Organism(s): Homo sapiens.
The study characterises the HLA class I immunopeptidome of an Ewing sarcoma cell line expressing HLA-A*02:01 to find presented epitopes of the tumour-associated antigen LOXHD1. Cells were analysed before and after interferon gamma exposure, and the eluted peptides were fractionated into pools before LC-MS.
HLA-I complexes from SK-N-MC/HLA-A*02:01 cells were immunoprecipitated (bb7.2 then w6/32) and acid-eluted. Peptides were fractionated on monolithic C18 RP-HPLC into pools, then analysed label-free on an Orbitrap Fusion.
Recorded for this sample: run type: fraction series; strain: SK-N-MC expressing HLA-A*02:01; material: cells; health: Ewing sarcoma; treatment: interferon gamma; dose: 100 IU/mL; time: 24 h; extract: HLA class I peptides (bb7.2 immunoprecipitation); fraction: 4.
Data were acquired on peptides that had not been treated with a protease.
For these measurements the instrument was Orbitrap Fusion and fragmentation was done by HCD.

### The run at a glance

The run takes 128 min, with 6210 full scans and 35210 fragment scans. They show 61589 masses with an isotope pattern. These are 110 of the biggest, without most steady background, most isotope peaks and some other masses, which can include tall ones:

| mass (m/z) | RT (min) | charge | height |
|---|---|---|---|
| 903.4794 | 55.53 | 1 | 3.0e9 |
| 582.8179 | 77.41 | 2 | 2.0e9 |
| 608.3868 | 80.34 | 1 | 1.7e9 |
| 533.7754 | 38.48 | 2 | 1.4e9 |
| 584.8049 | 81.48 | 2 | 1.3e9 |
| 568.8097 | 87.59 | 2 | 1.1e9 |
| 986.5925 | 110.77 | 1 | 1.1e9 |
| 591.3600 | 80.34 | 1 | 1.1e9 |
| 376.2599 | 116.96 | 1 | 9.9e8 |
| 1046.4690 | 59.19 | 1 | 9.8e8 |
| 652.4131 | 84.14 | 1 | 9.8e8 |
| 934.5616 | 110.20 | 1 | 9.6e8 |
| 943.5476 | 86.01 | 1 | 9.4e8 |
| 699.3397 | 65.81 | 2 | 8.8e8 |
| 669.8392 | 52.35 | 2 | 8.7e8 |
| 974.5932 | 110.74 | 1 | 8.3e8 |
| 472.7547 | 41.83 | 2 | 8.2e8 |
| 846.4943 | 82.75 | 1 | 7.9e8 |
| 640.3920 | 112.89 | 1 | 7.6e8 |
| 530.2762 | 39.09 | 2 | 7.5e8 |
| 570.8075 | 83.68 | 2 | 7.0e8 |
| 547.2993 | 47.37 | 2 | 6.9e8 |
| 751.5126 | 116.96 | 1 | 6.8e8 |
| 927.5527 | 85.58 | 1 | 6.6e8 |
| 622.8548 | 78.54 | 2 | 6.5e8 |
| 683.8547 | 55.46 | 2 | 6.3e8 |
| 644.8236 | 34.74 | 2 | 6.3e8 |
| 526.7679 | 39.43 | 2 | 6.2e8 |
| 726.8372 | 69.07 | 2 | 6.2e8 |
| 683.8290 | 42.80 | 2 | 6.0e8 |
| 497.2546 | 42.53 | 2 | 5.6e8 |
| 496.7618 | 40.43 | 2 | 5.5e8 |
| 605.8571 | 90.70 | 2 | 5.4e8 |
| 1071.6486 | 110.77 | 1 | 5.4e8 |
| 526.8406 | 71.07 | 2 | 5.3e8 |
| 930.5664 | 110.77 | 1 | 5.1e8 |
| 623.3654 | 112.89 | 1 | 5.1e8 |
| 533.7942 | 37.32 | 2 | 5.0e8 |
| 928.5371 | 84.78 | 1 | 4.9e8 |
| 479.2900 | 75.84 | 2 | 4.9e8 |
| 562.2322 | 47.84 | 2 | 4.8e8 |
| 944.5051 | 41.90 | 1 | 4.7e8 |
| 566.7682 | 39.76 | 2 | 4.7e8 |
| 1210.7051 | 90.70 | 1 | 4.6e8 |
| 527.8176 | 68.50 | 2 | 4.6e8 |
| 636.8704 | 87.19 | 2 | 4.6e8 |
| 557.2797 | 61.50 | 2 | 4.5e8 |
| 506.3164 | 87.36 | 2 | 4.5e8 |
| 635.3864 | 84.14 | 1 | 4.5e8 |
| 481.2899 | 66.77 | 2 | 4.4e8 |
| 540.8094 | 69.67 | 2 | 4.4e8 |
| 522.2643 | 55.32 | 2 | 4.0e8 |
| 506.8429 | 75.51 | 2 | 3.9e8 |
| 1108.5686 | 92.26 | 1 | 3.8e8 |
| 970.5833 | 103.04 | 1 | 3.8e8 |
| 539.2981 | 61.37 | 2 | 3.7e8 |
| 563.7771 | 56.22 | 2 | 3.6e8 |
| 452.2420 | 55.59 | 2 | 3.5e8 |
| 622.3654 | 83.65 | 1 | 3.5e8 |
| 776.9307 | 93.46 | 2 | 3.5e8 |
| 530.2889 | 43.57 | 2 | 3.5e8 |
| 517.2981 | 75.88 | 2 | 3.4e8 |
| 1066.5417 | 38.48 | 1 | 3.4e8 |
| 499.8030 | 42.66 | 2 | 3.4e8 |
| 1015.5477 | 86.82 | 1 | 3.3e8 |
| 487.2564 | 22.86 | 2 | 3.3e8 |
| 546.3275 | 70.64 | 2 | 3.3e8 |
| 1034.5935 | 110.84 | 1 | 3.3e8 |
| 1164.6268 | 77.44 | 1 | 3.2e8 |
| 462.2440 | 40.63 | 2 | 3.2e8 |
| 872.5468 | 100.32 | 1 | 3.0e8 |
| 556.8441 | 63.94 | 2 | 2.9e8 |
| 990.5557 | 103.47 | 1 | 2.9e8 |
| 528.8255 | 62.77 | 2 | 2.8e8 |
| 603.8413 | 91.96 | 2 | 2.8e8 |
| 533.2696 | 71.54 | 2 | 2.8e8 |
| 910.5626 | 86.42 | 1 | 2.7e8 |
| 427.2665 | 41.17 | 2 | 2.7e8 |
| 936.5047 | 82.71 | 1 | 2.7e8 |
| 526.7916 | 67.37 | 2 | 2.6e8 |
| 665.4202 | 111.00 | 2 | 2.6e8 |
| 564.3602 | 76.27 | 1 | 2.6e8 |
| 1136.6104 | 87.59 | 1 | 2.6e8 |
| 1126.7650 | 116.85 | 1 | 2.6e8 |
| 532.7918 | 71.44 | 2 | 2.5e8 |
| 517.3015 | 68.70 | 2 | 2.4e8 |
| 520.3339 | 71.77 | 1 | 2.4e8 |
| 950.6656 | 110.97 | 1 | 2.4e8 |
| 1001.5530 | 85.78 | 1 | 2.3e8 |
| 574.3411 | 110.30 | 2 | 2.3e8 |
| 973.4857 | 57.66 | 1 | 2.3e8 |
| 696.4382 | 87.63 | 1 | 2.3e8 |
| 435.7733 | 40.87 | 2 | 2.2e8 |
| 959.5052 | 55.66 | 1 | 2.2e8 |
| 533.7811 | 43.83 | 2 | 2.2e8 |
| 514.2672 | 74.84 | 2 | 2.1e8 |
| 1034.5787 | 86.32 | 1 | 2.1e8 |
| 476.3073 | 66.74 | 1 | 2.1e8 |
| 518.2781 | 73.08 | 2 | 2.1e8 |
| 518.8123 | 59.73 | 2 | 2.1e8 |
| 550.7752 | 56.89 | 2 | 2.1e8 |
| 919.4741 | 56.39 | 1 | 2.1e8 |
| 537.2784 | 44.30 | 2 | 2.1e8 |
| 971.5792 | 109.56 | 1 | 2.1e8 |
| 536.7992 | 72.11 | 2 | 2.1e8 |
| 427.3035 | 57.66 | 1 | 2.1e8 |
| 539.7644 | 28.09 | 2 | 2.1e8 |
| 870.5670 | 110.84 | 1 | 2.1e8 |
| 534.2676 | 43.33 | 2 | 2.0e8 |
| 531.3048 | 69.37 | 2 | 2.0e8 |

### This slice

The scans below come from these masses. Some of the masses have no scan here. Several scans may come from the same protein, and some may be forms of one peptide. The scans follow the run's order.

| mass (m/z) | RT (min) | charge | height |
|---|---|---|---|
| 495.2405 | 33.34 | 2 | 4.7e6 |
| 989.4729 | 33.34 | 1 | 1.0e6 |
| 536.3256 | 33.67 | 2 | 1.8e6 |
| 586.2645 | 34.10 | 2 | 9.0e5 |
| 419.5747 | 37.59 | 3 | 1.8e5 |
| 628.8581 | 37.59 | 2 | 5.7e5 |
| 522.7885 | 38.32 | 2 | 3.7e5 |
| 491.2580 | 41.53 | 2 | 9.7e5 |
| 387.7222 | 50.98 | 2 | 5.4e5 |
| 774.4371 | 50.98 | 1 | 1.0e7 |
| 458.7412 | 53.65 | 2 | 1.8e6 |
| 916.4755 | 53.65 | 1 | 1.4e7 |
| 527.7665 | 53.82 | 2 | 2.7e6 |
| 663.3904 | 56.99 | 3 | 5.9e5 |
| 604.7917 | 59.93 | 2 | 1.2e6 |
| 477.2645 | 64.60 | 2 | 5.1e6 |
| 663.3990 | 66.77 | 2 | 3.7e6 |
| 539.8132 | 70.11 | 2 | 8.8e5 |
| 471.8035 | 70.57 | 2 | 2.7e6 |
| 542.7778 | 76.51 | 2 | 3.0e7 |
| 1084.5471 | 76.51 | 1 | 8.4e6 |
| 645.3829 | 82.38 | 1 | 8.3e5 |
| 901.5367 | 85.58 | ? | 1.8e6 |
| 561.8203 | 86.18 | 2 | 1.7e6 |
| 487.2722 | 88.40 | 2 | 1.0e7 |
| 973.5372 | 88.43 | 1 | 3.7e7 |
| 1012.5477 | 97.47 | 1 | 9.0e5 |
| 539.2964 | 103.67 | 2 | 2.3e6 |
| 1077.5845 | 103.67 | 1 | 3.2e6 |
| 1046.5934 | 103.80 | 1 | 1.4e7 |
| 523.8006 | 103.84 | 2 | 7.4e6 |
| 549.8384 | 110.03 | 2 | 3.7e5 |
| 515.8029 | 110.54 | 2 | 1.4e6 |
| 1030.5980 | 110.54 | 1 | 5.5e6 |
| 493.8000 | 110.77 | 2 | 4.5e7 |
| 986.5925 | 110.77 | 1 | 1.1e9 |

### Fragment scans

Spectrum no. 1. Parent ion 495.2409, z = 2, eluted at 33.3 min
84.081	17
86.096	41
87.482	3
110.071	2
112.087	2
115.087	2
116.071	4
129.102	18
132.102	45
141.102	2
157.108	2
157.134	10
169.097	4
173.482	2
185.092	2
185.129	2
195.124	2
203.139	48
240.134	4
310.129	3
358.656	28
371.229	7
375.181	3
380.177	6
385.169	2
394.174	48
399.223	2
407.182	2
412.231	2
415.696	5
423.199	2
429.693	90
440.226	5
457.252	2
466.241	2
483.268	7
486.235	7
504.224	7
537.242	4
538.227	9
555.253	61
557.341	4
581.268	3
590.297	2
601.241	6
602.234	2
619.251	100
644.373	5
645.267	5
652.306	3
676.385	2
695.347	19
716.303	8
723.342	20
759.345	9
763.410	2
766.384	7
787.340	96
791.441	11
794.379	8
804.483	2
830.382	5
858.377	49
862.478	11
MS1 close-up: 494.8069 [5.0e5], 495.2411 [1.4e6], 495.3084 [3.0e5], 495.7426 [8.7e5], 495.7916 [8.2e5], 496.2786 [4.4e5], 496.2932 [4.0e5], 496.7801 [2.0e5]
Peaks accounted for: 132.102 -> y1 +L, 203.139 -> y2 +A, 371.229 -> y4 +PA, 375.181 -> b3 +RM[Oxidation]A, 504.224 -> b4 +E, 619.251 -> b5 +D, 310.129 -> b5(2+), 716.303 -> b6 +P, 358.656 -> b6(2+), 787.340 -> b7 +A, 394.174 -> b7(2+), 858.377 -> b8 +A, 429.693 -> b8(2+), 185.129 -> y2-H2O, 440.226 -> b4-CH4SO, 555.253 -> b5-CH4SO, 601.241 -> b5-H2O, 652.306 -> b6-CH4SO, 723.342 -> b7-CH4SO, 385.169 -> b7-H2O(2+), 794.379 -> b8-CH4SO, 759.345 -> a7, 830.382 -> a8, 486.235 -> precursor-H2O(2+), 141.102 -> int(PA-CO), 169.097 -> int(PA), 240.134 -> int(PAA), 86.096 -> imm(L/I), 112.087 -> imm(R-NH3)
Sequences that fit:
- RM[Oxidation]AEDPAAL (prob. 0.99)
Probable co-eluting peptide: KAFSPVRSV/2 at m/z 495.79, with 557.341 -> y5, 644.373 -> y6, 791.441 -> y7, 862.478 -> y8

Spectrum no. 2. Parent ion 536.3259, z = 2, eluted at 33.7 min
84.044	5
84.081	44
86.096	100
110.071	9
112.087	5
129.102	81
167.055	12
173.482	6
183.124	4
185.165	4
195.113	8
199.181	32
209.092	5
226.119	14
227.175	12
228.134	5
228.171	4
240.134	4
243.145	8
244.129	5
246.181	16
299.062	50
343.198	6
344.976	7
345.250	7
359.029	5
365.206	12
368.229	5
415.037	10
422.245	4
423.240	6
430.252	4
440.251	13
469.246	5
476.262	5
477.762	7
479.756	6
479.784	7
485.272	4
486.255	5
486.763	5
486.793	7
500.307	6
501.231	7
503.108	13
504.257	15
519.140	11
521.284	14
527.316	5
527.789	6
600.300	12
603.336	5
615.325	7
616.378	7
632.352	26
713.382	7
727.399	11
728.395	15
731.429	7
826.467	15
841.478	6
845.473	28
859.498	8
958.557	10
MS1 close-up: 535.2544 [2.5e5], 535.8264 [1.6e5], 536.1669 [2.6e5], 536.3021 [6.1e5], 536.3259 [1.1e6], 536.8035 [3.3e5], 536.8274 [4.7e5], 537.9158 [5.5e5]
Peaks accounted for: 246.181 -> y2 +KV, 345.250 -> y3 +V, 603.336 -> y5 +EE, 731.429 -> y6 +K, 845.473 -> y7 +N, 423.240 -> y7(2+), 958.557 -> y8 +L, 479.784 -> y8(2+), 227.175 -> b2 +IL, 727.399 -> b6, 826.467 -> b7 +V, 228.171 -> y2-H2O, 199.181 -> a2, 527.316 -> precursor-H2O(2+), 485.272 -> int(LNKE), 486.255 -> int(KEEV), 501.231 -> int(NKEE), 84.044 -> imm(E-H2O), 84.081 -> imm(K-NH3), 86.096 -> imm(L/I)
Sequences that fit:
- ILNKEEVKV (prob. 0.95)
- LIGGKVEEVK (prob. 0.05)
More than one sequence is compatible with the scan.

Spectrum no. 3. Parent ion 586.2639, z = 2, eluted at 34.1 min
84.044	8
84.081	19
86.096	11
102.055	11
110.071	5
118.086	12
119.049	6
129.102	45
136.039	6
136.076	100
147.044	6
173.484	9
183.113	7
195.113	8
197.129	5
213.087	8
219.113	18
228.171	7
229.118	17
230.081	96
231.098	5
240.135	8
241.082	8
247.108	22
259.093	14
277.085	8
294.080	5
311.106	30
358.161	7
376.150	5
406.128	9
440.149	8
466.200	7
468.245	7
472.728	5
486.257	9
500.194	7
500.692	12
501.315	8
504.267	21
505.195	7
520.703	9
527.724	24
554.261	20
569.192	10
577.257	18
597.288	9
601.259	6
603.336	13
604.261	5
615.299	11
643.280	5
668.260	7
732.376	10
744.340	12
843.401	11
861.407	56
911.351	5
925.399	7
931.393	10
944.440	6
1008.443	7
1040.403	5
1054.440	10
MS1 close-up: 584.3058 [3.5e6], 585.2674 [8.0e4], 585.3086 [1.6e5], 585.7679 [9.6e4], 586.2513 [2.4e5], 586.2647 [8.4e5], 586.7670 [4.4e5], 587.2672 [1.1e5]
Peaks accounted for: 118.086 -> y1 +V, 504.267 -> y4 +KEE, 603.336 -> y5 +V, 732.376 -> y6 +E, 311.106 -> b2 +YM[Oxidation], 440.149 -> b3 +E, 569.192 -> b4 +E, 668.260 -> b5 +V, 925.399 -> b7 +KE, 1054.440 -> b8 +E, 527.724 -> b8(2+), 229.118 -> y2-H2O, 358.161 -> y3-H2O, 486.257 -> y4-H2O, 247.108 -> b2-CH4SO, 376.150 -> b3-CH4SO, 505.195 -> b4-CH4SO, 604.261 -> b5-CH4SO, 554.261 -> precursor-CH4SO(2+), 577.257 -> precursor-H2O(2+), 228.171 -> int(VK), 231.098 -> int(EE-CO), 241.082 -> int(EE-H2O), 259.093 -> int(EE), 277.085 -> int(M[Oxidation]E), 406.128 -> int(M[Oxidation]EE), 84.044 -> imm(E-H2O), 84.081 -> imm(K-NH3), 102.055 -> imm(E), 136.076 -> imm(Y)
Sequences that fit:
- YM[Oxidation]EEVKEEV (prob. 0.99)

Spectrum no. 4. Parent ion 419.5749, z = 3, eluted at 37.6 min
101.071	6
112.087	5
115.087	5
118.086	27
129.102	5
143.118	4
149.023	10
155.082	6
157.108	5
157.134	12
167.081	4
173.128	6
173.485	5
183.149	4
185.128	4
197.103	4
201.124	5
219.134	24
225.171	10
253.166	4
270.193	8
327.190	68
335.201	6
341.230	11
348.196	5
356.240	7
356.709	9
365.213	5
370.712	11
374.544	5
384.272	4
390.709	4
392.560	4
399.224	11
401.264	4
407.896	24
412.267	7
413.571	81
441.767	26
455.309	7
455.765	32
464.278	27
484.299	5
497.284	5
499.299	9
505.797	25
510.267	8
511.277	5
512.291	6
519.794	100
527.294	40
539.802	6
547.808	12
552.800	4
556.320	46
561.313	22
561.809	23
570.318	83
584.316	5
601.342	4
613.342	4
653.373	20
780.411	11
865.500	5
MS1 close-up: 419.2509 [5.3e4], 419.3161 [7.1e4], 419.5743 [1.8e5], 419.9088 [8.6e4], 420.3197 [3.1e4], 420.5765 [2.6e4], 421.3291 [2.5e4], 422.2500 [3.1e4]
Peaks accounted for: 118.086 -> y1 +V, 219.134 -> y2 +T, 270.193 -> b2 +RL, 341.230 -> b3 +A, 412.267 -> b4 +A, 527.294 -> b5 +D, 584.316 -> b6 +G, 370.712 -> b7(2+) +R, 399.224 -> b8(2+) +G, 455.765 -> b9(2+) +L, 519.794 -> b10(2+) +Q, 570.318 -> b11(2+) +T, 201.124 -> y2-H2O, 356.709 -> y7-H2O(2+), 253.166 -> b2-NH3, 510.267 -> b5-NH3, 780.411 -> b8-NH3, 390.709 -> b8-NH3(2+), 511.277 -> b10-NH3(2+), 561.313 -> b11-H2O(2+), 561.809 -> b11-NH3(2+), 384.272 -> a4, 499.299 -> a5, 556.320 -> a6, 413.571 -> precursor-H2O(3+), 157.134 -> int(LA-CO), 185.128 -> int(LA), 101.071 -> imm(Q), 112.087 -> imm(R-NH3)
Sequences that fit:
- RLAADGRGLQTV (prob. 0.99)

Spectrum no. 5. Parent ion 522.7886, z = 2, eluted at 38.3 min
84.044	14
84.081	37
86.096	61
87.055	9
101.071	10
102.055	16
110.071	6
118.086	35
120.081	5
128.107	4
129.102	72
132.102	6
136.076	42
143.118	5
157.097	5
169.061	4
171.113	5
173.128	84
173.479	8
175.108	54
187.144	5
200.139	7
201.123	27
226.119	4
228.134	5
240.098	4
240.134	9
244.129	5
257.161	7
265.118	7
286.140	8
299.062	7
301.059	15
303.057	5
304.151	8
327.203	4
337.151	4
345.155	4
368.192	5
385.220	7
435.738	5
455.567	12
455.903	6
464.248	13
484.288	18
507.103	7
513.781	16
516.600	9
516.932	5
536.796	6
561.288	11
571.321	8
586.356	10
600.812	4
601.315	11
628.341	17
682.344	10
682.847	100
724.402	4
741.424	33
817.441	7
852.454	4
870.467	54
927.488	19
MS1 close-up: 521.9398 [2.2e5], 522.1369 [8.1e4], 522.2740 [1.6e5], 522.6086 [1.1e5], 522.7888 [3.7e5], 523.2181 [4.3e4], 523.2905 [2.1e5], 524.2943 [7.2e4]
Peaks accounted for: 118.086 -> y1 +V, 175.108 -> y2 +G, 304.151 -> y3 +E, 561.288 -> y6 +SGL, 257.161 -> b2 +KQ, 385.220 -> b3 +Q, 484.288 -> b4 +V, 571.321 -> b5 +S, 628.341 -> b6 +G, 741.424 -> b7 +L, 870.467 -> b8 +E, 435.738 -> b8(2+), 927.488 -> b9 +G, 464.248 -> b9(2+), 157.097 -> y2-H2O, 286.140 -> y3-H2O, 240.134 -> b2-NH3, 368.192 -> b3-NH3, 724.402 -> b7-NH3, 852.454 -> b8-H2O, 513.781 -> precursor-H2O(2+), 226.119 -> int(VSG-H2O), 244.129 -> int(VSG), 84.044 -> imm(E-H2O), 84.081 -> imm(K-NH3), 86.096 -> imm(L/I), 101.071 -> imm(Q), 102.055 -> imm(E)
Sequences that fit:
- KQQVSGLEGV (prob. 0.99)

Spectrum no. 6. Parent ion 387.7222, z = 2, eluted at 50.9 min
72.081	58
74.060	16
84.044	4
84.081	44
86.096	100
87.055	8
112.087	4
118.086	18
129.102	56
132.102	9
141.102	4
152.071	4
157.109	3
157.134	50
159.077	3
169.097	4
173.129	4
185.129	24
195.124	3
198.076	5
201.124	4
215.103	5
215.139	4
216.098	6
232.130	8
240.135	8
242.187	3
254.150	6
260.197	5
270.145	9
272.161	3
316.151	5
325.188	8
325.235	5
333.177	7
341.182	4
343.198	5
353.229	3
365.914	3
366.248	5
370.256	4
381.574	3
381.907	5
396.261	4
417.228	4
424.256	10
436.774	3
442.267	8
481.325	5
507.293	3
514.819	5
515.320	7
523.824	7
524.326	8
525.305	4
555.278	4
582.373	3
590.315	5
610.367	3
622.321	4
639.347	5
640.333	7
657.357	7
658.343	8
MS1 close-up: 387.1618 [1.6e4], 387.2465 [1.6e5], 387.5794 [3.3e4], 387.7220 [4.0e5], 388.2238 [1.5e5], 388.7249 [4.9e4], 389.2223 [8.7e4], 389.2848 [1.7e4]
Peaks accounted for: 118.086 -> y1 +V, 232.130 -> y2 +N, 333.177 -> y3 +T, 590.315 -> y6 +GTV, 185.129 -> b2 +AL, 343.198 -> b4 +GT, 442.267 -> b5 +V, 657.357 -> b7 +TN, 215.103 -> y2-NH3, 316.151 -> y3-NH3, 325.188 -> b4-H2O, 424.256 -> b5-H2O, 525.305 -> b6-H2O, 639.347 -> b7-H2O, 640.333 -> b7-NH3, 157.134 -> a2, 159.077 -> int(GT), 173.129 -> int(TV-CO), 201.124 -> int(TV), 216.098 -> int(TN), 254.150 -> int(LGT-H2O), 272.161 -> int(LGT), 72.081 -> imm(V), 74.060 -> imm(T), 86.096 -> imm(L/I), 87.055 -> imm(N)
Sequences that fit:
- ALGTVTNV (prob. 0.85)

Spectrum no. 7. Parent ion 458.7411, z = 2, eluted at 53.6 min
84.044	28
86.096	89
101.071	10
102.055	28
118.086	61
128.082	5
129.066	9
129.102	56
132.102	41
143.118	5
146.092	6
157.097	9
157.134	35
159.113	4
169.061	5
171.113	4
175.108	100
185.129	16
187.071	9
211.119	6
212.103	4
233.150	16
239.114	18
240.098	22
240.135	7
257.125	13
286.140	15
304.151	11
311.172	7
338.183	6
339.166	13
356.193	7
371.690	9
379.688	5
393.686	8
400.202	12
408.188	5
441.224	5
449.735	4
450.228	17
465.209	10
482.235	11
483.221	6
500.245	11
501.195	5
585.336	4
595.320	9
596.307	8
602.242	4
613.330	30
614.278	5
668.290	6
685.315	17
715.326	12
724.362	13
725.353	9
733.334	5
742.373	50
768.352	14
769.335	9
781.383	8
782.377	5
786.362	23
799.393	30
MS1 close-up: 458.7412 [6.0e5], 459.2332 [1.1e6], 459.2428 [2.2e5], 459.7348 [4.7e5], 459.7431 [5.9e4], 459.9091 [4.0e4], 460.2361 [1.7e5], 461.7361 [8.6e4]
Against scan 5, this peptide measures about 128.09 Da lighter. Recurring here: scan 5's y1, y2 and y3. Moved by the same mass: that scan's b3 to 257.125 (b2 here), b4 to 356.193 (b3 here), b6 to 500.245 (b5 here), b7 to 613.330 (b6 here), b8 to 742.373 (b7 here).
Peaks accounted for: 118.086 -> y1 +V, 175.108 -> y2 +G, 304.151 -> y3 +E, 257.125 -> b2 +QQ, 356.193 -> b3 +V, 500.245 -> b5 +SG, 613.330 -> b6 +L, 742.373 -> b7 +E, 799.393 -> b8 +G, 157.097 -> y2-H2O, 286.140 -> y3-H2O, 239.114 -> b2-H2O, 240.098 -> b2-NH3, 338.183 -> b3-H2O, 339.166 -> b3-NH3, 482.235 -> b5-H2O, 483.221 -> b5-NH3, 595.320 -> b6-H2O, 596.307 -> b6-NH3, 724.362 -> b7-H2O, 725.353 -> b7-NH3, 781.383 -> b8-H2O, 101.071 -> a1, 585.336 -> a6, 449.735 -> precursor-H2O(2+), 450.228 -> precursor-NH3(2+), 143.118 -> int(GL-CO), 169.061 -> int(EG-H2O), 171.113 -> int(GL), 187.071 -> int(EG), 84.044 -> imm(E-H2O), 86.096 -> imm(L/I), 102.055 -> imm(E)
Sequences that fit:
- QQVSGLEGV (prob. 0.99)
Probable co-eluting peptide: ALGEENATL/2 at m/z 459.23, with 132.102 -> y1, 185.129 -> b2, 233.150 -> y2, 614.278 -> b6, 685.315 -> b7, 733.334 -> y7, 786.362 -> b8

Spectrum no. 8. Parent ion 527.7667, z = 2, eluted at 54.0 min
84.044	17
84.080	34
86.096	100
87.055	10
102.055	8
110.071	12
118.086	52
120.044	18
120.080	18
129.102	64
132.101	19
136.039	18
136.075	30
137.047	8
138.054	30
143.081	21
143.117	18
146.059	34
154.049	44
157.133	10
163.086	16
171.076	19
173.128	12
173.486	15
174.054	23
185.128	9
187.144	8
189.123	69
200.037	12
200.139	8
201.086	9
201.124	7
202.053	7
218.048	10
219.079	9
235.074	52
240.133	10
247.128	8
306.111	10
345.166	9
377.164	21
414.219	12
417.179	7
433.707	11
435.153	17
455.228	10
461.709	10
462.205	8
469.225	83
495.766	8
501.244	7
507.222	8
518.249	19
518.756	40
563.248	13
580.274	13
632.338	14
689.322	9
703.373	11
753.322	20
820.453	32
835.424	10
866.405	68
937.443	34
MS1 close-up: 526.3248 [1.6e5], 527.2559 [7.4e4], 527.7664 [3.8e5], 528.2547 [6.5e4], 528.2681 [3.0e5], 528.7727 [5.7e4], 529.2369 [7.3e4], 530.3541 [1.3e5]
Peaks accounted for: 118.086 -> y1 +V, 189.123 -> y2 +A, 632.338 -> b6, 866.405 -> b8 +SM[Oxidation], 937.443 -> b9 +A, 187.144 -> a2, 495.766 -> precursor-CH4SO(2+), 518.756 -> precursor-H2O(2+), 306.111 -> int(SM[Oxidation]A), 86.096 -> imm(L/I), 87.055 -> imm(N), 120.080 -> imm(F)
Sequences that fit:
- TINVGFSM[Oxidation]AV (prob. 0.55)
- RDTQDHLAV (prob. 0.05)
More than one sequence is compatible with the scan.

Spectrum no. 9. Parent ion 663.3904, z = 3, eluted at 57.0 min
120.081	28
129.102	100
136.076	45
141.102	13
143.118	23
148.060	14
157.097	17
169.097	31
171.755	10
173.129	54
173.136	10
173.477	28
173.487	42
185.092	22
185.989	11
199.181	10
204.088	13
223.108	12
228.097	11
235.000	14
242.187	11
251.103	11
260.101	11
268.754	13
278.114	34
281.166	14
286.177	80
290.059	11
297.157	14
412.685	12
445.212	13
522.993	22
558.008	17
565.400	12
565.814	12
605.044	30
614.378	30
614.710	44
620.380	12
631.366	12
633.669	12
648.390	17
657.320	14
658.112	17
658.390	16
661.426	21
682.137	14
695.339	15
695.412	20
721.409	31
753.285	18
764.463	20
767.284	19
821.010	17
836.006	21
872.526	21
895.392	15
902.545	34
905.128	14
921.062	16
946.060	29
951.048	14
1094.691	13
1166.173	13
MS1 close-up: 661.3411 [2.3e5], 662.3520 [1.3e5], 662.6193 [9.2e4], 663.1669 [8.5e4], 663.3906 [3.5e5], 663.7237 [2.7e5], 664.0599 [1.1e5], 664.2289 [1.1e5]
Peaks accounted for: no ion series assigned
Sequences that fit: unassigned

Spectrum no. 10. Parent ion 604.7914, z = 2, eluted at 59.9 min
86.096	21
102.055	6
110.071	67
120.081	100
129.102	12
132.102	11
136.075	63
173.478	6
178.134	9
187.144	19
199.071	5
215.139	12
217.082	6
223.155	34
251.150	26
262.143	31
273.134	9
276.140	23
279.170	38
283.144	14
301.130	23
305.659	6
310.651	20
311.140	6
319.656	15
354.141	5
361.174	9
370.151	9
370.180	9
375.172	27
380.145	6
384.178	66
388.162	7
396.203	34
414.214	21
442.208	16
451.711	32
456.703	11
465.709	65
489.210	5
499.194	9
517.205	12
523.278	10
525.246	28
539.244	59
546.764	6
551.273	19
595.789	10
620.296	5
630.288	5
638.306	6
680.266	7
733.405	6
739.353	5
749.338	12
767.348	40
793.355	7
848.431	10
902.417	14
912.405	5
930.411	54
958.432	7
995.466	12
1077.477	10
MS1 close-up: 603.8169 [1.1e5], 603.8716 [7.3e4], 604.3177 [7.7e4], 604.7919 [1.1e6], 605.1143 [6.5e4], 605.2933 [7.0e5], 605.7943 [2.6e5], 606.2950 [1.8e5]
Peaks accounted for: 132.102 -> y1 +L, 279.170 -> y2 +F, 958.432 -> y7, 251.150 -> b2 +HI, 414.214 -> b3 +Y, 551.273 -> b4 +H, 276.140 -> b4(2+), 638.306 -> b5 +S, 319.656 -> b5(2+), 767.348 -> b6 +E, 384.178 -> b6(2+), 930.411 -> b7 +Y, 465.709 -> b7(2+), 1077.477 -> b8 +F, 539.244 -> b8(2+), 396.203 -> b3-H2O, 620.296 -> b5-H2O, 310.651 -> b5-H2O(2+), 749.338 -> b6-H2O, 375.172 -> b6-H2O(2+), 912.405 -> b7-H2O, 456.703 -> b7-H2O(2+), 223.155 -> a2, 523.278 -> a4, 739.353 -> a6, 902.417 -> a7, 595.789 -> precursor-H2O(2+), 199.071 -> int(SE-H2O), 217.082 -> int(SE), 273.134 -> int(YH-CO), 283.144 -> int(YF-CO), 301.130 -> int(YH), 311.140 -> int(YF), 354.141 -> int(HSE), 370.151 -> int(YHS-H2O), 380.145 -> int(SEY), 388.162 -> int(YHS), 517.205 -> int(YHSE), 86.096 -> imm(L/I), 102.055 -> imm(E), 110.071 -> imm(H), 120.081 -> imm(F), 136.075 -> imm(Y)
Sequences that fit:
- HIYHSEYFL (prob. 0.99)

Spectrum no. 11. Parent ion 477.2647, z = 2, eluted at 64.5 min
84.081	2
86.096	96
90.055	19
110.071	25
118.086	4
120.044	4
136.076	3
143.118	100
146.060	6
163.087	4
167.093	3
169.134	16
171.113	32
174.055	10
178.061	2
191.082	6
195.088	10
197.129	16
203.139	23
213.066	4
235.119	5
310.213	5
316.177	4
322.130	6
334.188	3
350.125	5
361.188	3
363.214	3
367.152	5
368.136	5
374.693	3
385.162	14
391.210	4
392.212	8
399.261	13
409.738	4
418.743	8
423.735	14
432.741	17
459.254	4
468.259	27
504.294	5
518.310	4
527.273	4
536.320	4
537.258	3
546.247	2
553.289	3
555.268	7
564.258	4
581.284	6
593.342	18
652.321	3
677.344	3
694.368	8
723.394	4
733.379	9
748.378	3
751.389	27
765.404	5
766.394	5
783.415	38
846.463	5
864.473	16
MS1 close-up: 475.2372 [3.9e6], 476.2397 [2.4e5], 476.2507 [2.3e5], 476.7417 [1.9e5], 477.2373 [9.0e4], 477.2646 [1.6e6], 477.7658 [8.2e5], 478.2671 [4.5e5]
Peaks accounted for: no ion series assigned
Sequences that fit: no peptide assigned

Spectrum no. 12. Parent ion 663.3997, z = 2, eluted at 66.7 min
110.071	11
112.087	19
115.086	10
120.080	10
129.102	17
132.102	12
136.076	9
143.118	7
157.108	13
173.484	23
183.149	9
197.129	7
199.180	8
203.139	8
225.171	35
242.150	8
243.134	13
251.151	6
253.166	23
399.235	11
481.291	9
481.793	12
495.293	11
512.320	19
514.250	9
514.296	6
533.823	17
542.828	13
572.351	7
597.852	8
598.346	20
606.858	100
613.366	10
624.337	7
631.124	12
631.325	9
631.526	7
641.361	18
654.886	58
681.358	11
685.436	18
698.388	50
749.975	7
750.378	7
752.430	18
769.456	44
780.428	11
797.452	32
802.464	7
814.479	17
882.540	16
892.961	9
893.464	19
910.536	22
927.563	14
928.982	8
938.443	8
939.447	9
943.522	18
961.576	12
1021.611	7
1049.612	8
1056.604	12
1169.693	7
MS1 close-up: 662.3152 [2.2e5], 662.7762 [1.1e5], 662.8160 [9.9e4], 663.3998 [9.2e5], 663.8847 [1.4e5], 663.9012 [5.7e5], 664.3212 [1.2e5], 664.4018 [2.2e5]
Peaks accounted for: 132.102 -> y1 +I, 685.436 -> y6, 814.479 -> y7 +E, 943.522 -> y8 +E, 1056.604 -> y9 +L, 1169.693 -> y10 +L, 512.320 -> b4, 641.361 -> b5 +E, 698.388 -> b6 +G, 797.452 -> b7 +V, 910.536 -> b8 +L, 533.823 -> b9(2+) +R, 597.852 -> b10(2+) +Q, 242.150 -> y2-H2O, 243.134 -> y2-NH3, 253.166 -> b2-NH3, 495.293 -> b4-NH3, 624.337 -> b5-NH3, 681.358 -> b6-NH3, 780.428 -> b7-NH3, 1049.612 -> b9-NH3, 613.366 -> a5, 769.456 -> a7, 882.540 -> a8, 654.886 -> precursor-NH3(2+), 112.087 -> imm(R-NH3)
Sequences that fit:
- RLLEEGVLRQI (prob. 0.99)

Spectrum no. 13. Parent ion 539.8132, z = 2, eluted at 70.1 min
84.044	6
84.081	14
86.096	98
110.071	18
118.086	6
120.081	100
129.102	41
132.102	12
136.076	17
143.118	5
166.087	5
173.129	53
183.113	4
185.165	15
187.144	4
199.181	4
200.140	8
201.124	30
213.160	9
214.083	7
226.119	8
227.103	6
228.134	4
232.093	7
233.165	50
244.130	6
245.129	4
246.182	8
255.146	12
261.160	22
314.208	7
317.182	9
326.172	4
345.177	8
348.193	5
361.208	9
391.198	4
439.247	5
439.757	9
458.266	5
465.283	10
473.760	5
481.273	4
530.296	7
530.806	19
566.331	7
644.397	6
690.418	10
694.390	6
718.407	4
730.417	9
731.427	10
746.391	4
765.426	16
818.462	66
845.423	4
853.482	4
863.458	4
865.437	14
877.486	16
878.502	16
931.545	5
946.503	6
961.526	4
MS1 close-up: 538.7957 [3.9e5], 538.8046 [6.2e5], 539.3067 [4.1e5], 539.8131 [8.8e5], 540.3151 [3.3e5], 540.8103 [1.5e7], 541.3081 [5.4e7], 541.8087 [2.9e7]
Peaks accounted for: 118.086 -> y1 +V, 246.182 -> y2 +K, 361.208 -> y3 +D, 644.397 -> y6 +GLI, 731.427 -> y7 +S, 818.462 -> y8 +S, 931.545 -> y9 +L, 261.160 -> b2 +FL, 348.193 -> b3 +S, 718.407 -> b7, 961.526 -> b9 +DK, 481.273 -> b9(2+), 233.165 -> a2, 690.418 -> a7, 530.806 -> precursor-H2O(2+), 173.129 -> int(LS-CO), 183.113 -> int(LS-H2O), 201.124 -> int(LS), 214.083 -> int(SSG-H2O), 232.093 -> int(SSG), 244.130 -> int(DK), 345.177 -> int(LSSG), 84.081 -> imm(K-NH3), 86.096 -> imm(L/I), 120.081 -> imm(F)
Sequences that fit:
- FLSSGLIDKV (prob. 0.99)

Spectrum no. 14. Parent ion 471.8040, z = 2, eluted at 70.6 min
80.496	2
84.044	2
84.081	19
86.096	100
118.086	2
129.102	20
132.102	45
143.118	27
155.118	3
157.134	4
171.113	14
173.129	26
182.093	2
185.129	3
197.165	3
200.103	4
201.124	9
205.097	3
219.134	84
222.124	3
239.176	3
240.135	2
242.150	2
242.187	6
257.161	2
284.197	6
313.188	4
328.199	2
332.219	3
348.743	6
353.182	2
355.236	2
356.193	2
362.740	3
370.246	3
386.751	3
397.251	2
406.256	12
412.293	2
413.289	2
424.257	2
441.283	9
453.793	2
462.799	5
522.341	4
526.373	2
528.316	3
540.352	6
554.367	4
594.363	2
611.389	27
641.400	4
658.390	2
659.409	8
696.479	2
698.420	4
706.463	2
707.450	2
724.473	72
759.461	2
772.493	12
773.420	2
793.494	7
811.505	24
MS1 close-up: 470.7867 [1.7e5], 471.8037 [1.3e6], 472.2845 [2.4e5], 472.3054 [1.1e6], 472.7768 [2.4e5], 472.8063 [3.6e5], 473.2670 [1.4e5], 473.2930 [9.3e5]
Peaks accounted for: 132.102 -> y1 +I, 219.134 -> y2 +S, 332.219 -> y3 +I, 659.409 -> y6 +KQA, 772.493 -> y7 +L, 386.751 -> y7(2+), 171.113 -> b2 +GL, 284.197 -> b3 +L, 412.293 -> b4 +K, 540.352 -> b5 +Q, 611.389 -> b6 +A, 724.473 -> b7 +I, 362.740 -> b7(2+), 811.505 -> b8 +S, 406.256 -> b8(2+), 201.124 -> y2-H2O, 641.400 -> y6-H2O, 522.341 -> b5-H2O, 594.363 -> b6-NH3, 706.463 -> b7-H2O, 707.450 -> b7-NH3, 793.494 -> b8-H2O, 397.251 -> b8-H2O(2+), 143.118 -> a2, 696.479 -> a7, 462.799 -> precursor-H2O(2+), 157.134 -> int(AI-CO), 185.129 -> int(AI), 200.103 -> int(QA), 242.187 -> int(LK), 257.161 -> int(KQ), 313.188 -> int(QAI), 328.199 -> int(KQA), 370.246 -> int(LKQ), 441.283 -> int(LKQA), 84.044 -> imm(Q-NH3), 84.081 -> imm(K-NH3), 86.096 -> imm(L/I)
Sequences that fit:
- GLLKQAISI (prob. 0.99)

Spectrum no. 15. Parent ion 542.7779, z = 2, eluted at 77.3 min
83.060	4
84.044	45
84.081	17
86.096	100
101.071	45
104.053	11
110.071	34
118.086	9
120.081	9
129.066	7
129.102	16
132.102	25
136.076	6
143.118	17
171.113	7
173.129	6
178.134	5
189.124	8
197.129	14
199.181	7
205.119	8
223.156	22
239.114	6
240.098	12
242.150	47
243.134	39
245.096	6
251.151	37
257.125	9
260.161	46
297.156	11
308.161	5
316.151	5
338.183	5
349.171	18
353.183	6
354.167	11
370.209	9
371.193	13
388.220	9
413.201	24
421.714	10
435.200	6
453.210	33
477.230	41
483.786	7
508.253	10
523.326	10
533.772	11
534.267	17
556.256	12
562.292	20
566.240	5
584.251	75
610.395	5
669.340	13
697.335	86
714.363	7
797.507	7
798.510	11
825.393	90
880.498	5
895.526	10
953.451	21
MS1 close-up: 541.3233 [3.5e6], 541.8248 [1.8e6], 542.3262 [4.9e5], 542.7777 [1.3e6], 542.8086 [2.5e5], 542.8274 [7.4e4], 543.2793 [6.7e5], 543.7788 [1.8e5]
Peaks accounted for: 132.102 -> y1 +L, 260.161 -> y2 +Q, 388.220 -> y3 +Q, 251.151 -> b2 +HL, 338.183 -> b3 +S, 453.210 -> b4 +D, 584.251 -> b5 +M, 697.335 -> b6 +L, 349.171 -> b6(2+), 825.393 -> b7 +Q, 413.201 -> b7(2+), 953.451 -> b8 +Q, 477.230 -> b8(2+), 242.150 -> y2-H2O, 243.134 -> y2-NH3, 370.209 -> y3-H2O, 371.193 -> y3-NH3, 435.200 -> b4-H2O, 566.240 -> b5-H2O, 223.156 -> a2, 556.256 -> a5, 669.340 -> a6, 533.772 -> precursor-H2O(2+), 534.267 -> precursor-NH3(2+), 257.125 -> int(QQ), 316.151 -> int(LSD), 84.044 -> imm(Q-NH3), 86.096 -> imm(L/I), 101.071 -> imm(Q), 104.053 -> imm(M), 110.071 -> imm(H)
Sequences that fit:
- HLSDMLQQL (prob. 0.99)

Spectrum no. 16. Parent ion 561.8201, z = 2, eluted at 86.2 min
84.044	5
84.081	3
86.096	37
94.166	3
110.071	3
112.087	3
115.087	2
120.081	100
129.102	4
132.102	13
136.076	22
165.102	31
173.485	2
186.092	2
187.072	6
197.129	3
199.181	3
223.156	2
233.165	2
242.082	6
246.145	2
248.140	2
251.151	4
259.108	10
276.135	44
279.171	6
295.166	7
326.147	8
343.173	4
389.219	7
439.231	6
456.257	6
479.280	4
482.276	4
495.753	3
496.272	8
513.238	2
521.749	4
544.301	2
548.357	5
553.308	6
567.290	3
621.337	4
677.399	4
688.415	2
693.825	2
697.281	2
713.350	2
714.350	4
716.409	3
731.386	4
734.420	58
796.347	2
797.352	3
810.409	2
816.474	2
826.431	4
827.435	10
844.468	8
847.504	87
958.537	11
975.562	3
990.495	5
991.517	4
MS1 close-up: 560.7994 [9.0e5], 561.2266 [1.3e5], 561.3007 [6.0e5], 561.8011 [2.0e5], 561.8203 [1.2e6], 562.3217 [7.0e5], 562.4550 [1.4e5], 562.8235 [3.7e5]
Peaks accounted for: 132.102 -> y1 +L, 279.171 -> y2 +F, 548.357 -> y4 +RI, 677.399 -> y5 +E, 734.420 -> y6 +G, 847.504 -> y7 +I, 975.562 -> y8 +Q, 276.135 -> b2 +FQ, 389.219 -> b3 +I, 731.386 -> b6 +GER, 844.468 -> b7 +I, 496.272 -> b8(2+) +F, 716.409 -> y6-H2O, 958.537 -> y8-NH3, 479.280 -> y8-H2O(2+), 259.108 -> b2-NH3, 827.435 -> b7-NH3, 248.140 -> a2, 816.474 -> a7, 553.308 -> precursor-NH3(2+), 187.072 -> int(GE), 343.173 -> int(GER), 456.257 -> int(IGER), 84.044 -> imm(E-H2O), 86.096 -> imm(L/I), 112.087 -> imm(R-NH3), 120.081 -> imm(F)
Sequences that fit:
- FQIGERIFL (prob. 0.99)

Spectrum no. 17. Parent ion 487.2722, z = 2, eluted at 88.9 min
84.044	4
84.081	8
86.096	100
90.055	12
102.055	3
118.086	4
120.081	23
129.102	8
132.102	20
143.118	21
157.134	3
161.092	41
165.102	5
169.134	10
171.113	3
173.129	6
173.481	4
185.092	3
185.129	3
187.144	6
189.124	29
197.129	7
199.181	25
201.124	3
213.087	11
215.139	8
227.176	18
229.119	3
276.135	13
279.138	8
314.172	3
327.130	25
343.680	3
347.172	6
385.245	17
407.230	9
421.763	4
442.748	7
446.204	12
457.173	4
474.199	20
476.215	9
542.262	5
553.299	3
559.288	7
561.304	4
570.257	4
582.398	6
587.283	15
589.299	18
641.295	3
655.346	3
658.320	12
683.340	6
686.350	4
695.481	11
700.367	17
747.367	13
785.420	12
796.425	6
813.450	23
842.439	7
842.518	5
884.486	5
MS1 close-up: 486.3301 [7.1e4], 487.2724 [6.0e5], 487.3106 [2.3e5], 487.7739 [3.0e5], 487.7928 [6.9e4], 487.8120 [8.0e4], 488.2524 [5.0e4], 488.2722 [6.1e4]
Peaks accounted for: 132.102 -> y1 +I, 189.124 -> y2 +G, 385.245 -> y4 +PV, 276.135 -> b2 +FQ, 347.172 -> b3 +A, 476.215 -> b4 +E, 589.299 -> b5 +I, 686.350 -> b6 +P, 785.420 -> b7 +V, 842.439 -> b8 +G, 171.113 -> y2-H2O, 561.304 -> a5, 314.172 -> int(AEI), 84.044 -> imm(E-H2O), 86.096 -> imm(L/I), 102.055 -> imm(E), 120.081 -> imm(F)
Sequences that fit:
- FQAEIPVGI (prob. 0.99)

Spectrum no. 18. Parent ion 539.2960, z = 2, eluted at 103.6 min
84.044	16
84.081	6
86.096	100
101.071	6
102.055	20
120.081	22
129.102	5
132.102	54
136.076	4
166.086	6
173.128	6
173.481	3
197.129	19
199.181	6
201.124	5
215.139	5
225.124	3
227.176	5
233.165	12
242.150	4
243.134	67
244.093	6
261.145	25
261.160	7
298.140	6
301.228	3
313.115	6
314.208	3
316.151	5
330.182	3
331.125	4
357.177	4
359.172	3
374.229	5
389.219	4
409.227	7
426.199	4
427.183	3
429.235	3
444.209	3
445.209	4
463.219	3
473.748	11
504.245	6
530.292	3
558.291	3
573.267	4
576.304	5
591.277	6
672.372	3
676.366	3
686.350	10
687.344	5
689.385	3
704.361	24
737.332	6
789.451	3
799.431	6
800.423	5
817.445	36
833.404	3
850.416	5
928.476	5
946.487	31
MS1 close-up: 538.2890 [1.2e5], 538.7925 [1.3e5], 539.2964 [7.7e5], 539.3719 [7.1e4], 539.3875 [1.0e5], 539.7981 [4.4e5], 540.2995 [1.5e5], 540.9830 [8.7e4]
Peaks accounted for: 132.102 -> y1 +L, 261.145 -> y2 +E, 374.229 -> y3 +L, 261.160 -> b2 +FL, 389.219 -> b3 +Q, 504.245 -> b4 +D, 704.361 -> b6 +LS, 817.445 -> b7 +L, 946.487 -> b8 +E, 243.134 -> y2-H2O, 686.350 -> b6-H2O, 799.431 -> b7-H2O, 800.423 -> b7-NH3, 928.476 -> b8-H2O, 233.165 -> a2, 676.366 -> a6, 789.451 -> a7, 530.292 -> precursor-H2O(2+), 173.128 -> int(LS-CO), 201.124 -> int(LS), 242.150 -> int(LQ), 244.093 -> int(QD), 298.140 -> int(DLS-H2O), 314.208 -> int(LSL), 316.151 -> int(DLS), 357.177 -> int(LQD), 429.235 -> int(DLSL), 444.209 -> int(QDLS), 84.044 -> imm(E-H2O), 86.096 -> imm(L/I), 101.071 -> imm(Q), 102.055 -> imm(E), 120.081 -> imm(F)
Sequences that fit:
- FLQDLSLEL (prob. 0.85)
- FLQDSLLEL (prob. 0.10)
Two adjacent residues could be the other way round.

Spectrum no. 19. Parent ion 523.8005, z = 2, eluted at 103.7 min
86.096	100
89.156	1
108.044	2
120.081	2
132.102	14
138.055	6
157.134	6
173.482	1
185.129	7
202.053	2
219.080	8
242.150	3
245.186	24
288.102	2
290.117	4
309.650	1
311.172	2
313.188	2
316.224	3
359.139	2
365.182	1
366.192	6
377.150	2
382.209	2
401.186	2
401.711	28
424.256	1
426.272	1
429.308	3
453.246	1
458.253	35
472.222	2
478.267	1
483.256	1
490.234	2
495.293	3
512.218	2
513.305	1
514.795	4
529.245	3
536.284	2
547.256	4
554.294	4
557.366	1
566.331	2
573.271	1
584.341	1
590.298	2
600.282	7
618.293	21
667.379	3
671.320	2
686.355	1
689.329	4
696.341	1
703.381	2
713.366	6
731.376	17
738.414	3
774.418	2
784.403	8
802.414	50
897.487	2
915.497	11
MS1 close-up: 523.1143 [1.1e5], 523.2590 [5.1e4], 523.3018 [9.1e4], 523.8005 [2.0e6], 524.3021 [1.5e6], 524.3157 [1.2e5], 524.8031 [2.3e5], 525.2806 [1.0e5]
Peaks accounted for: 132.102 -> y1 +L, 245.186 -> y2 +L, 316.224 -> y3 +A, 429.308 -> y4 +L, 557.366 -> y6 +GA, 219.080 -> b2 +AM[Oxidation], 290.117 -> b3 +A, 377.150 -> b4 +S, 490.234 -> b5 +L, 547.256 -> b6 +G, 618.293 -> b7 +A, 731.376 -> b8 +L, 802.414 -> b9 +A, 915.497 -> b10 +L, 359.139 -> b4-H2O, 472.222 -> b5-H2O, 483.256 -> b6-CH4SO, 529.245 -> b6-H2O, 554.294 -> b7-CH4SO, 600.282 -> b7-H2O, 667.379 -> b8-CH4SO, 713.366 -> b8-H2O, 738.414 -> b9-CH4SO, 784.403 -> b9-H2O, 897.487 -> b10-H2O, 590.298 -> a7, 703.381 -> a8, 774.418 -> a9, 514.795 -> precursor-H2O(2+), 157.134 -> int(AL-CO), 185.129 -> int(AL), 242.150 -> int(LGA), 313.188 -> int(GALA), 86.096 -> imm(L/I)
Sequences that fit:
- AM[Oxidation]ASLGALALL (prob. 0.99)

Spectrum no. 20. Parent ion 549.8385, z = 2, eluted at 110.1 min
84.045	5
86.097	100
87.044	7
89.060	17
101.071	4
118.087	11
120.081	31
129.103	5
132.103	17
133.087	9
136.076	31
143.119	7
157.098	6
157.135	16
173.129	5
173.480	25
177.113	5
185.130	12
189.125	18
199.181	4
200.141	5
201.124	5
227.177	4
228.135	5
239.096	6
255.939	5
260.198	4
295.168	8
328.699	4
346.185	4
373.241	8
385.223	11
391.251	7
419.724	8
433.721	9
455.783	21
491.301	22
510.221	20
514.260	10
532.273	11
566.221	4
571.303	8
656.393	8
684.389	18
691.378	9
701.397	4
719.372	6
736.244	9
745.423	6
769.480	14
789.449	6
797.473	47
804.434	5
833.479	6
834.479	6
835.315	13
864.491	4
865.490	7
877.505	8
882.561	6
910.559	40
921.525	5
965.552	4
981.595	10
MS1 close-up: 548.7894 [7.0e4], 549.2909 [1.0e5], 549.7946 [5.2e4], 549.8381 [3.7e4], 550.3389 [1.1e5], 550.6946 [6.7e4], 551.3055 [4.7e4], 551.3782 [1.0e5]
Peaks accounted for: 118.087 -> y1 +V, 189.125 -> y2 +A, 385.223 -> b3 +RLD, 571.303 -> b4 +W, 684.389 -> b5 +L, 797.473 -> b6 +L, 910.559 -> b7 +L, 455.783 -> b7(2+), 981.595 -> b8 +A, 491.301 -> b8(2+), 656.393 -> a5, 769.480 -> a6, 882.561 -> a7, 86.097 -> imm(L/I)
Sequences that fit:
- RLDWLLLAV (prob. 0.99)

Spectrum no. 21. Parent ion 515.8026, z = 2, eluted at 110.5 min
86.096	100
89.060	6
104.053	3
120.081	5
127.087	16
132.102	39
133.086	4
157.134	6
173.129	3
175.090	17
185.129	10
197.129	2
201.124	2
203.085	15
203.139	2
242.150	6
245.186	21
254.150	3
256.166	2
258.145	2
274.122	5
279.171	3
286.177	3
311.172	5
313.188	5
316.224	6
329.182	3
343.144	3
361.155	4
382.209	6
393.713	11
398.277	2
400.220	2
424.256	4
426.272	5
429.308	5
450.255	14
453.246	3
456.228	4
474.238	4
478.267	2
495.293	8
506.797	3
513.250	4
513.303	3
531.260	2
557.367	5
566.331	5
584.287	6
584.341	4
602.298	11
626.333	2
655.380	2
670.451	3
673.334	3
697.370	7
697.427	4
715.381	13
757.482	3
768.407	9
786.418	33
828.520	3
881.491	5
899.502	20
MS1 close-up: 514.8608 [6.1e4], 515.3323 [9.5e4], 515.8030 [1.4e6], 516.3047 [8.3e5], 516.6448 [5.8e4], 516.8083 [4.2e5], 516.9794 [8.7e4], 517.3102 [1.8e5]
Relative to scan 19, the neutral mass is about 16.00 Da lighter. Shared peaks include scan 19's y1, y2, y3, y4 and y6. Shifted by that mass: that scan's b2 to 203.085, b3 to 274.122, b4 to 361.155, b5 to 474.238, b6 to 531.260.
Peaks accounted for: 132.102 -> y1 +L, 245.186 -> y2 +L, 316.224 -> y3 +A, 429.308 -> y4 +L, 557.367 -> y6 +GA, 670.451 -> y7 +L, 757.482 -> y8 +S, 828.520 -> y9 +A, 203.085 -> b2 +AM, 274.122 -> b3 +A, 361.155 -> b4 +S, 474.238 -> b5 +L, 531.260 -> b6 +G, 602.298 -> b7 +A, 715.381 -> b8 +L, 786.418 -> b9 +A, 899.502 -> b10 +L, 343.144 -> b4-H2O, 456.228 -> b5-H2O, 513.250 -> b6-H2O, 584.287 -> b7-H2O, 697.370 -> b8-H2O, 768.407 -> b9-H2O, 881.491 -> b10-H2O, 175.090 -> a2, 506.797 -> precursor-H2O(2+), 157.134 -> int(AL-CO), 173.129 -> int(SL-CO), 185.129 -> int(AL), 201.124 -> int(SL), 242.150 -> int(LGA), 256.166 -> int(ALA), 258.145 -> int(SLG), 313.188 -> int(GALA), 329.182 -> int(ASLG), 86.096 -> imm(L/I), 104.053 -> imm(M)
Sequences that fit:
- AMASLGALALL (prob. 0.99)

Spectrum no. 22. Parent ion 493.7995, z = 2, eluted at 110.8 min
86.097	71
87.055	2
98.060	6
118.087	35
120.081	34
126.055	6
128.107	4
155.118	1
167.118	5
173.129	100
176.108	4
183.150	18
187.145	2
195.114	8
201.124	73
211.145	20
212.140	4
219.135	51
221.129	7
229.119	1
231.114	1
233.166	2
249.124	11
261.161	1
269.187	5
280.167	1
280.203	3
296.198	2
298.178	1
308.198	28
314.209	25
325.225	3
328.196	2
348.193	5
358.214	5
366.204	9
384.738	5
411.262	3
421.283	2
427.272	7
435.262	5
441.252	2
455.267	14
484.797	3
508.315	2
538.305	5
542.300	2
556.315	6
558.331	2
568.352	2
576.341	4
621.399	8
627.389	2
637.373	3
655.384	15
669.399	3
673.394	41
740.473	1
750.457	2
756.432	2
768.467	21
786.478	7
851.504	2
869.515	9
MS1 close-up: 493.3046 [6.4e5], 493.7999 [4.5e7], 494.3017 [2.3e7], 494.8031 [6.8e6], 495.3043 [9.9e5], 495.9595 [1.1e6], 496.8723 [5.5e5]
Peaks accounted for: 118.087 -> y1 +V, 219.135 -> y2 +T, 366.204 -> y3 +F, 576.341 -> y5 +PL, 673.394 -> y6 +P, 786.478 -> y7 +I, 201.124 -> b2 +SI, 314.209 -> b3 +I, 411.262 -> b4 +P, 508.315 -> b5 +P, 621.399 -> b6 +L, 768.467 -> b7 +F, 869.515 -> b8 +T, 348.193 -> y3-H2O, 558.331 -> y5-H2O, 655.384 -> y6-H2O, 296.198 -> b3-H2O, 750.457 -> b7-H2O, 851.504 -> b8-H2O, 173.129 -> a2, 740.473 -> a7, 484.797 -> precursor-H2O(2+), 167.118 -> int(PP-CO), 183.150 -> int(IP-CO), 195.114 -> int(PP), 211.145 -> int(IP), 221.129 -> int(FT-CO), 231.114 -> int(FT-H2O), 233.166 -> int(LF-CO), 249.124 -> int(FT), 261.161 -> int(LF), 308.198 -> int(IPP), 358.214 -> int(PLF), 421.283 -> int(IIPP), 455.267 -> int(PPLF), 556.315 -> int(PPLFT), 86.097 -> imm(L/I), 120.081 -> imm(F)
Sequences that fit:
- SIIPPLFTV (prob. 0.99)

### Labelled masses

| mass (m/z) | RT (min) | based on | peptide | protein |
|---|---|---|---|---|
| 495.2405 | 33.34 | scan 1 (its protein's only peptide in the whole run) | RM[Oxidation]AEDPAAL | KIAA1191 (rests on one peptide) |
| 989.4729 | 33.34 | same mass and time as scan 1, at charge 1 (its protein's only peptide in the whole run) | RM[Oxidation]AEDPAAL | KIAA1191 (rests on one peptide) |
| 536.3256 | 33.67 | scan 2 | ILNKEEVKV | MIER1 |
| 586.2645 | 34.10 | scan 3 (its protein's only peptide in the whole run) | YM[Oxidation]EEVKEEV | DDX46 (rests on one peptide) |
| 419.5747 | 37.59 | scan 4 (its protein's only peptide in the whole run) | RLAADGRGLQTV | SNW1 (rests on one peptide) |
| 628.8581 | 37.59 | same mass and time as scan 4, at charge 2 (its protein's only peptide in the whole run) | RLAADGRGLQTV | SNW1 (rests on one peptide) |
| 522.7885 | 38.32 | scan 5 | KQQVSGLEGV | ISG15 |
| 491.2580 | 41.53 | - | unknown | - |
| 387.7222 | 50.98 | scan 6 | ALGTVTNV | ASCC3 |
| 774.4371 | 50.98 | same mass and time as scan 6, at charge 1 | ALGTVTNV | ASCC3 |
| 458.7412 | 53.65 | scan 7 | QQVSGLEGV | ISG15 |
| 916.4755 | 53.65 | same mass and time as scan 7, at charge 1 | QQVSGLEGV | ISG15 |
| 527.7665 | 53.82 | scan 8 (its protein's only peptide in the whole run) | TINVGFSM[Oxidation]AV (uncertain) | AQP9, if the peptide is right (rests on one peptide) |
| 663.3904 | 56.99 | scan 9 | unknown | - |
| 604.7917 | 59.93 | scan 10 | HIYHSEYFL | ASCC3 |
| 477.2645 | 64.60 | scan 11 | unknown | - |
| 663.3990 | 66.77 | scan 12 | RLLEEGVLRQI | PDXDC1 |
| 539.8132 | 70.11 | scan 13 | FLSSGLIDKV | TMEM43 |
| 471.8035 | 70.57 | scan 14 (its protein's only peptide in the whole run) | GLLKQAISI | BORCS8 (rests on one peptide) |
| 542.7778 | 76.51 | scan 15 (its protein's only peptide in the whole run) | HLSDMLQQL | PLK1 (rests on one peptide) |
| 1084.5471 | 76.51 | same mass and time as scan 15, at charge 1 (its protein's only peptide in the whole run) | HLSDMLQQL | PLK1 (rests on one peptide) |
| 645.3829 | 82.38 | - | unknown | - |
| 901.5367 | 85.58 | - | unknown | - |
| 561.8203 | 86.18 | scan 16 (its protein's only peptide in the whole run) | FQIGERIFL | TSPEAR (rests on one peptide) |
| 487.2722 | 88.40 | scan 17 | FQAEIPVGI | MIER1 |
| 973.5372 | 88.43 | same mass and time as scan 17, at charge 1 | FQAEIPVGI | MIER1 |
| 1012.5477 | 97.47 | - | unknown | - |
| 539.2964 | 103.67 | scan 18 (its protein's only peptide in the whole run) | FLQDLSLEL | CA11 (rests on one peptide) |
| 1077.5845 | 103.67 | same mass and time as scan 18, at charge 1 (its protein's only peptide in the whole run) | FLQDLSLEL | CA11 (rests on one peptide) |
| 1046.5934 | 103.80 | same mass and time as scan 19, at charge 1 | AM[Oxidation]ASLGALALL | SSR4 |
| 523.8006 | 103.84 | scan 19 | AM[Oxidation]ASLGALALL | SSR4 |
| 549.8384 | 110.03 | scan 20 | RLDWLLLAV | HPS5 |
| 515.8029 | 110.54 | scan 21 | AMASLGALALL | SSR4 |
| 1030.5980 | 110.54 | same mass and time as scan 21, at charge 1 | AMASLGALALL | SSR4 |
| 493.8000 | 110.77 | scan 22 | SIIPPLFTV | SSR4 |
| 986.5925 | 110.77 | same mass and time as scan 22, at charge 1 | SIIPPLFTV | SSR4 |

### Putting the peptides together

- Scans 2 and 17: 2 peptides of Mesoderm induction early response protein 1 (MIER1, Q8N108). These scans cover residues 188-196 and 413-421 of its 512 residues.
- Scans 5 and 7: 2 peptides of Ubiquitin-like protein ISG15 (ISG15, P05161). These scans cover residues 108-117 of its 165 residues.
- Scans 6 and 10: 2 peptides of Activating signal cointegrator 1 complex subunit 3 (ASCC3, Q8N3C0). These scans cover residues 903-910 and 1231-1239 of its 2202 residues.
- Scans 19, 21 and 22: 2 peptides of Translocon-associated protein subunit delta (SSR4, P51571). These scans cover residues 3-13 and 126-134 of its 173 residues.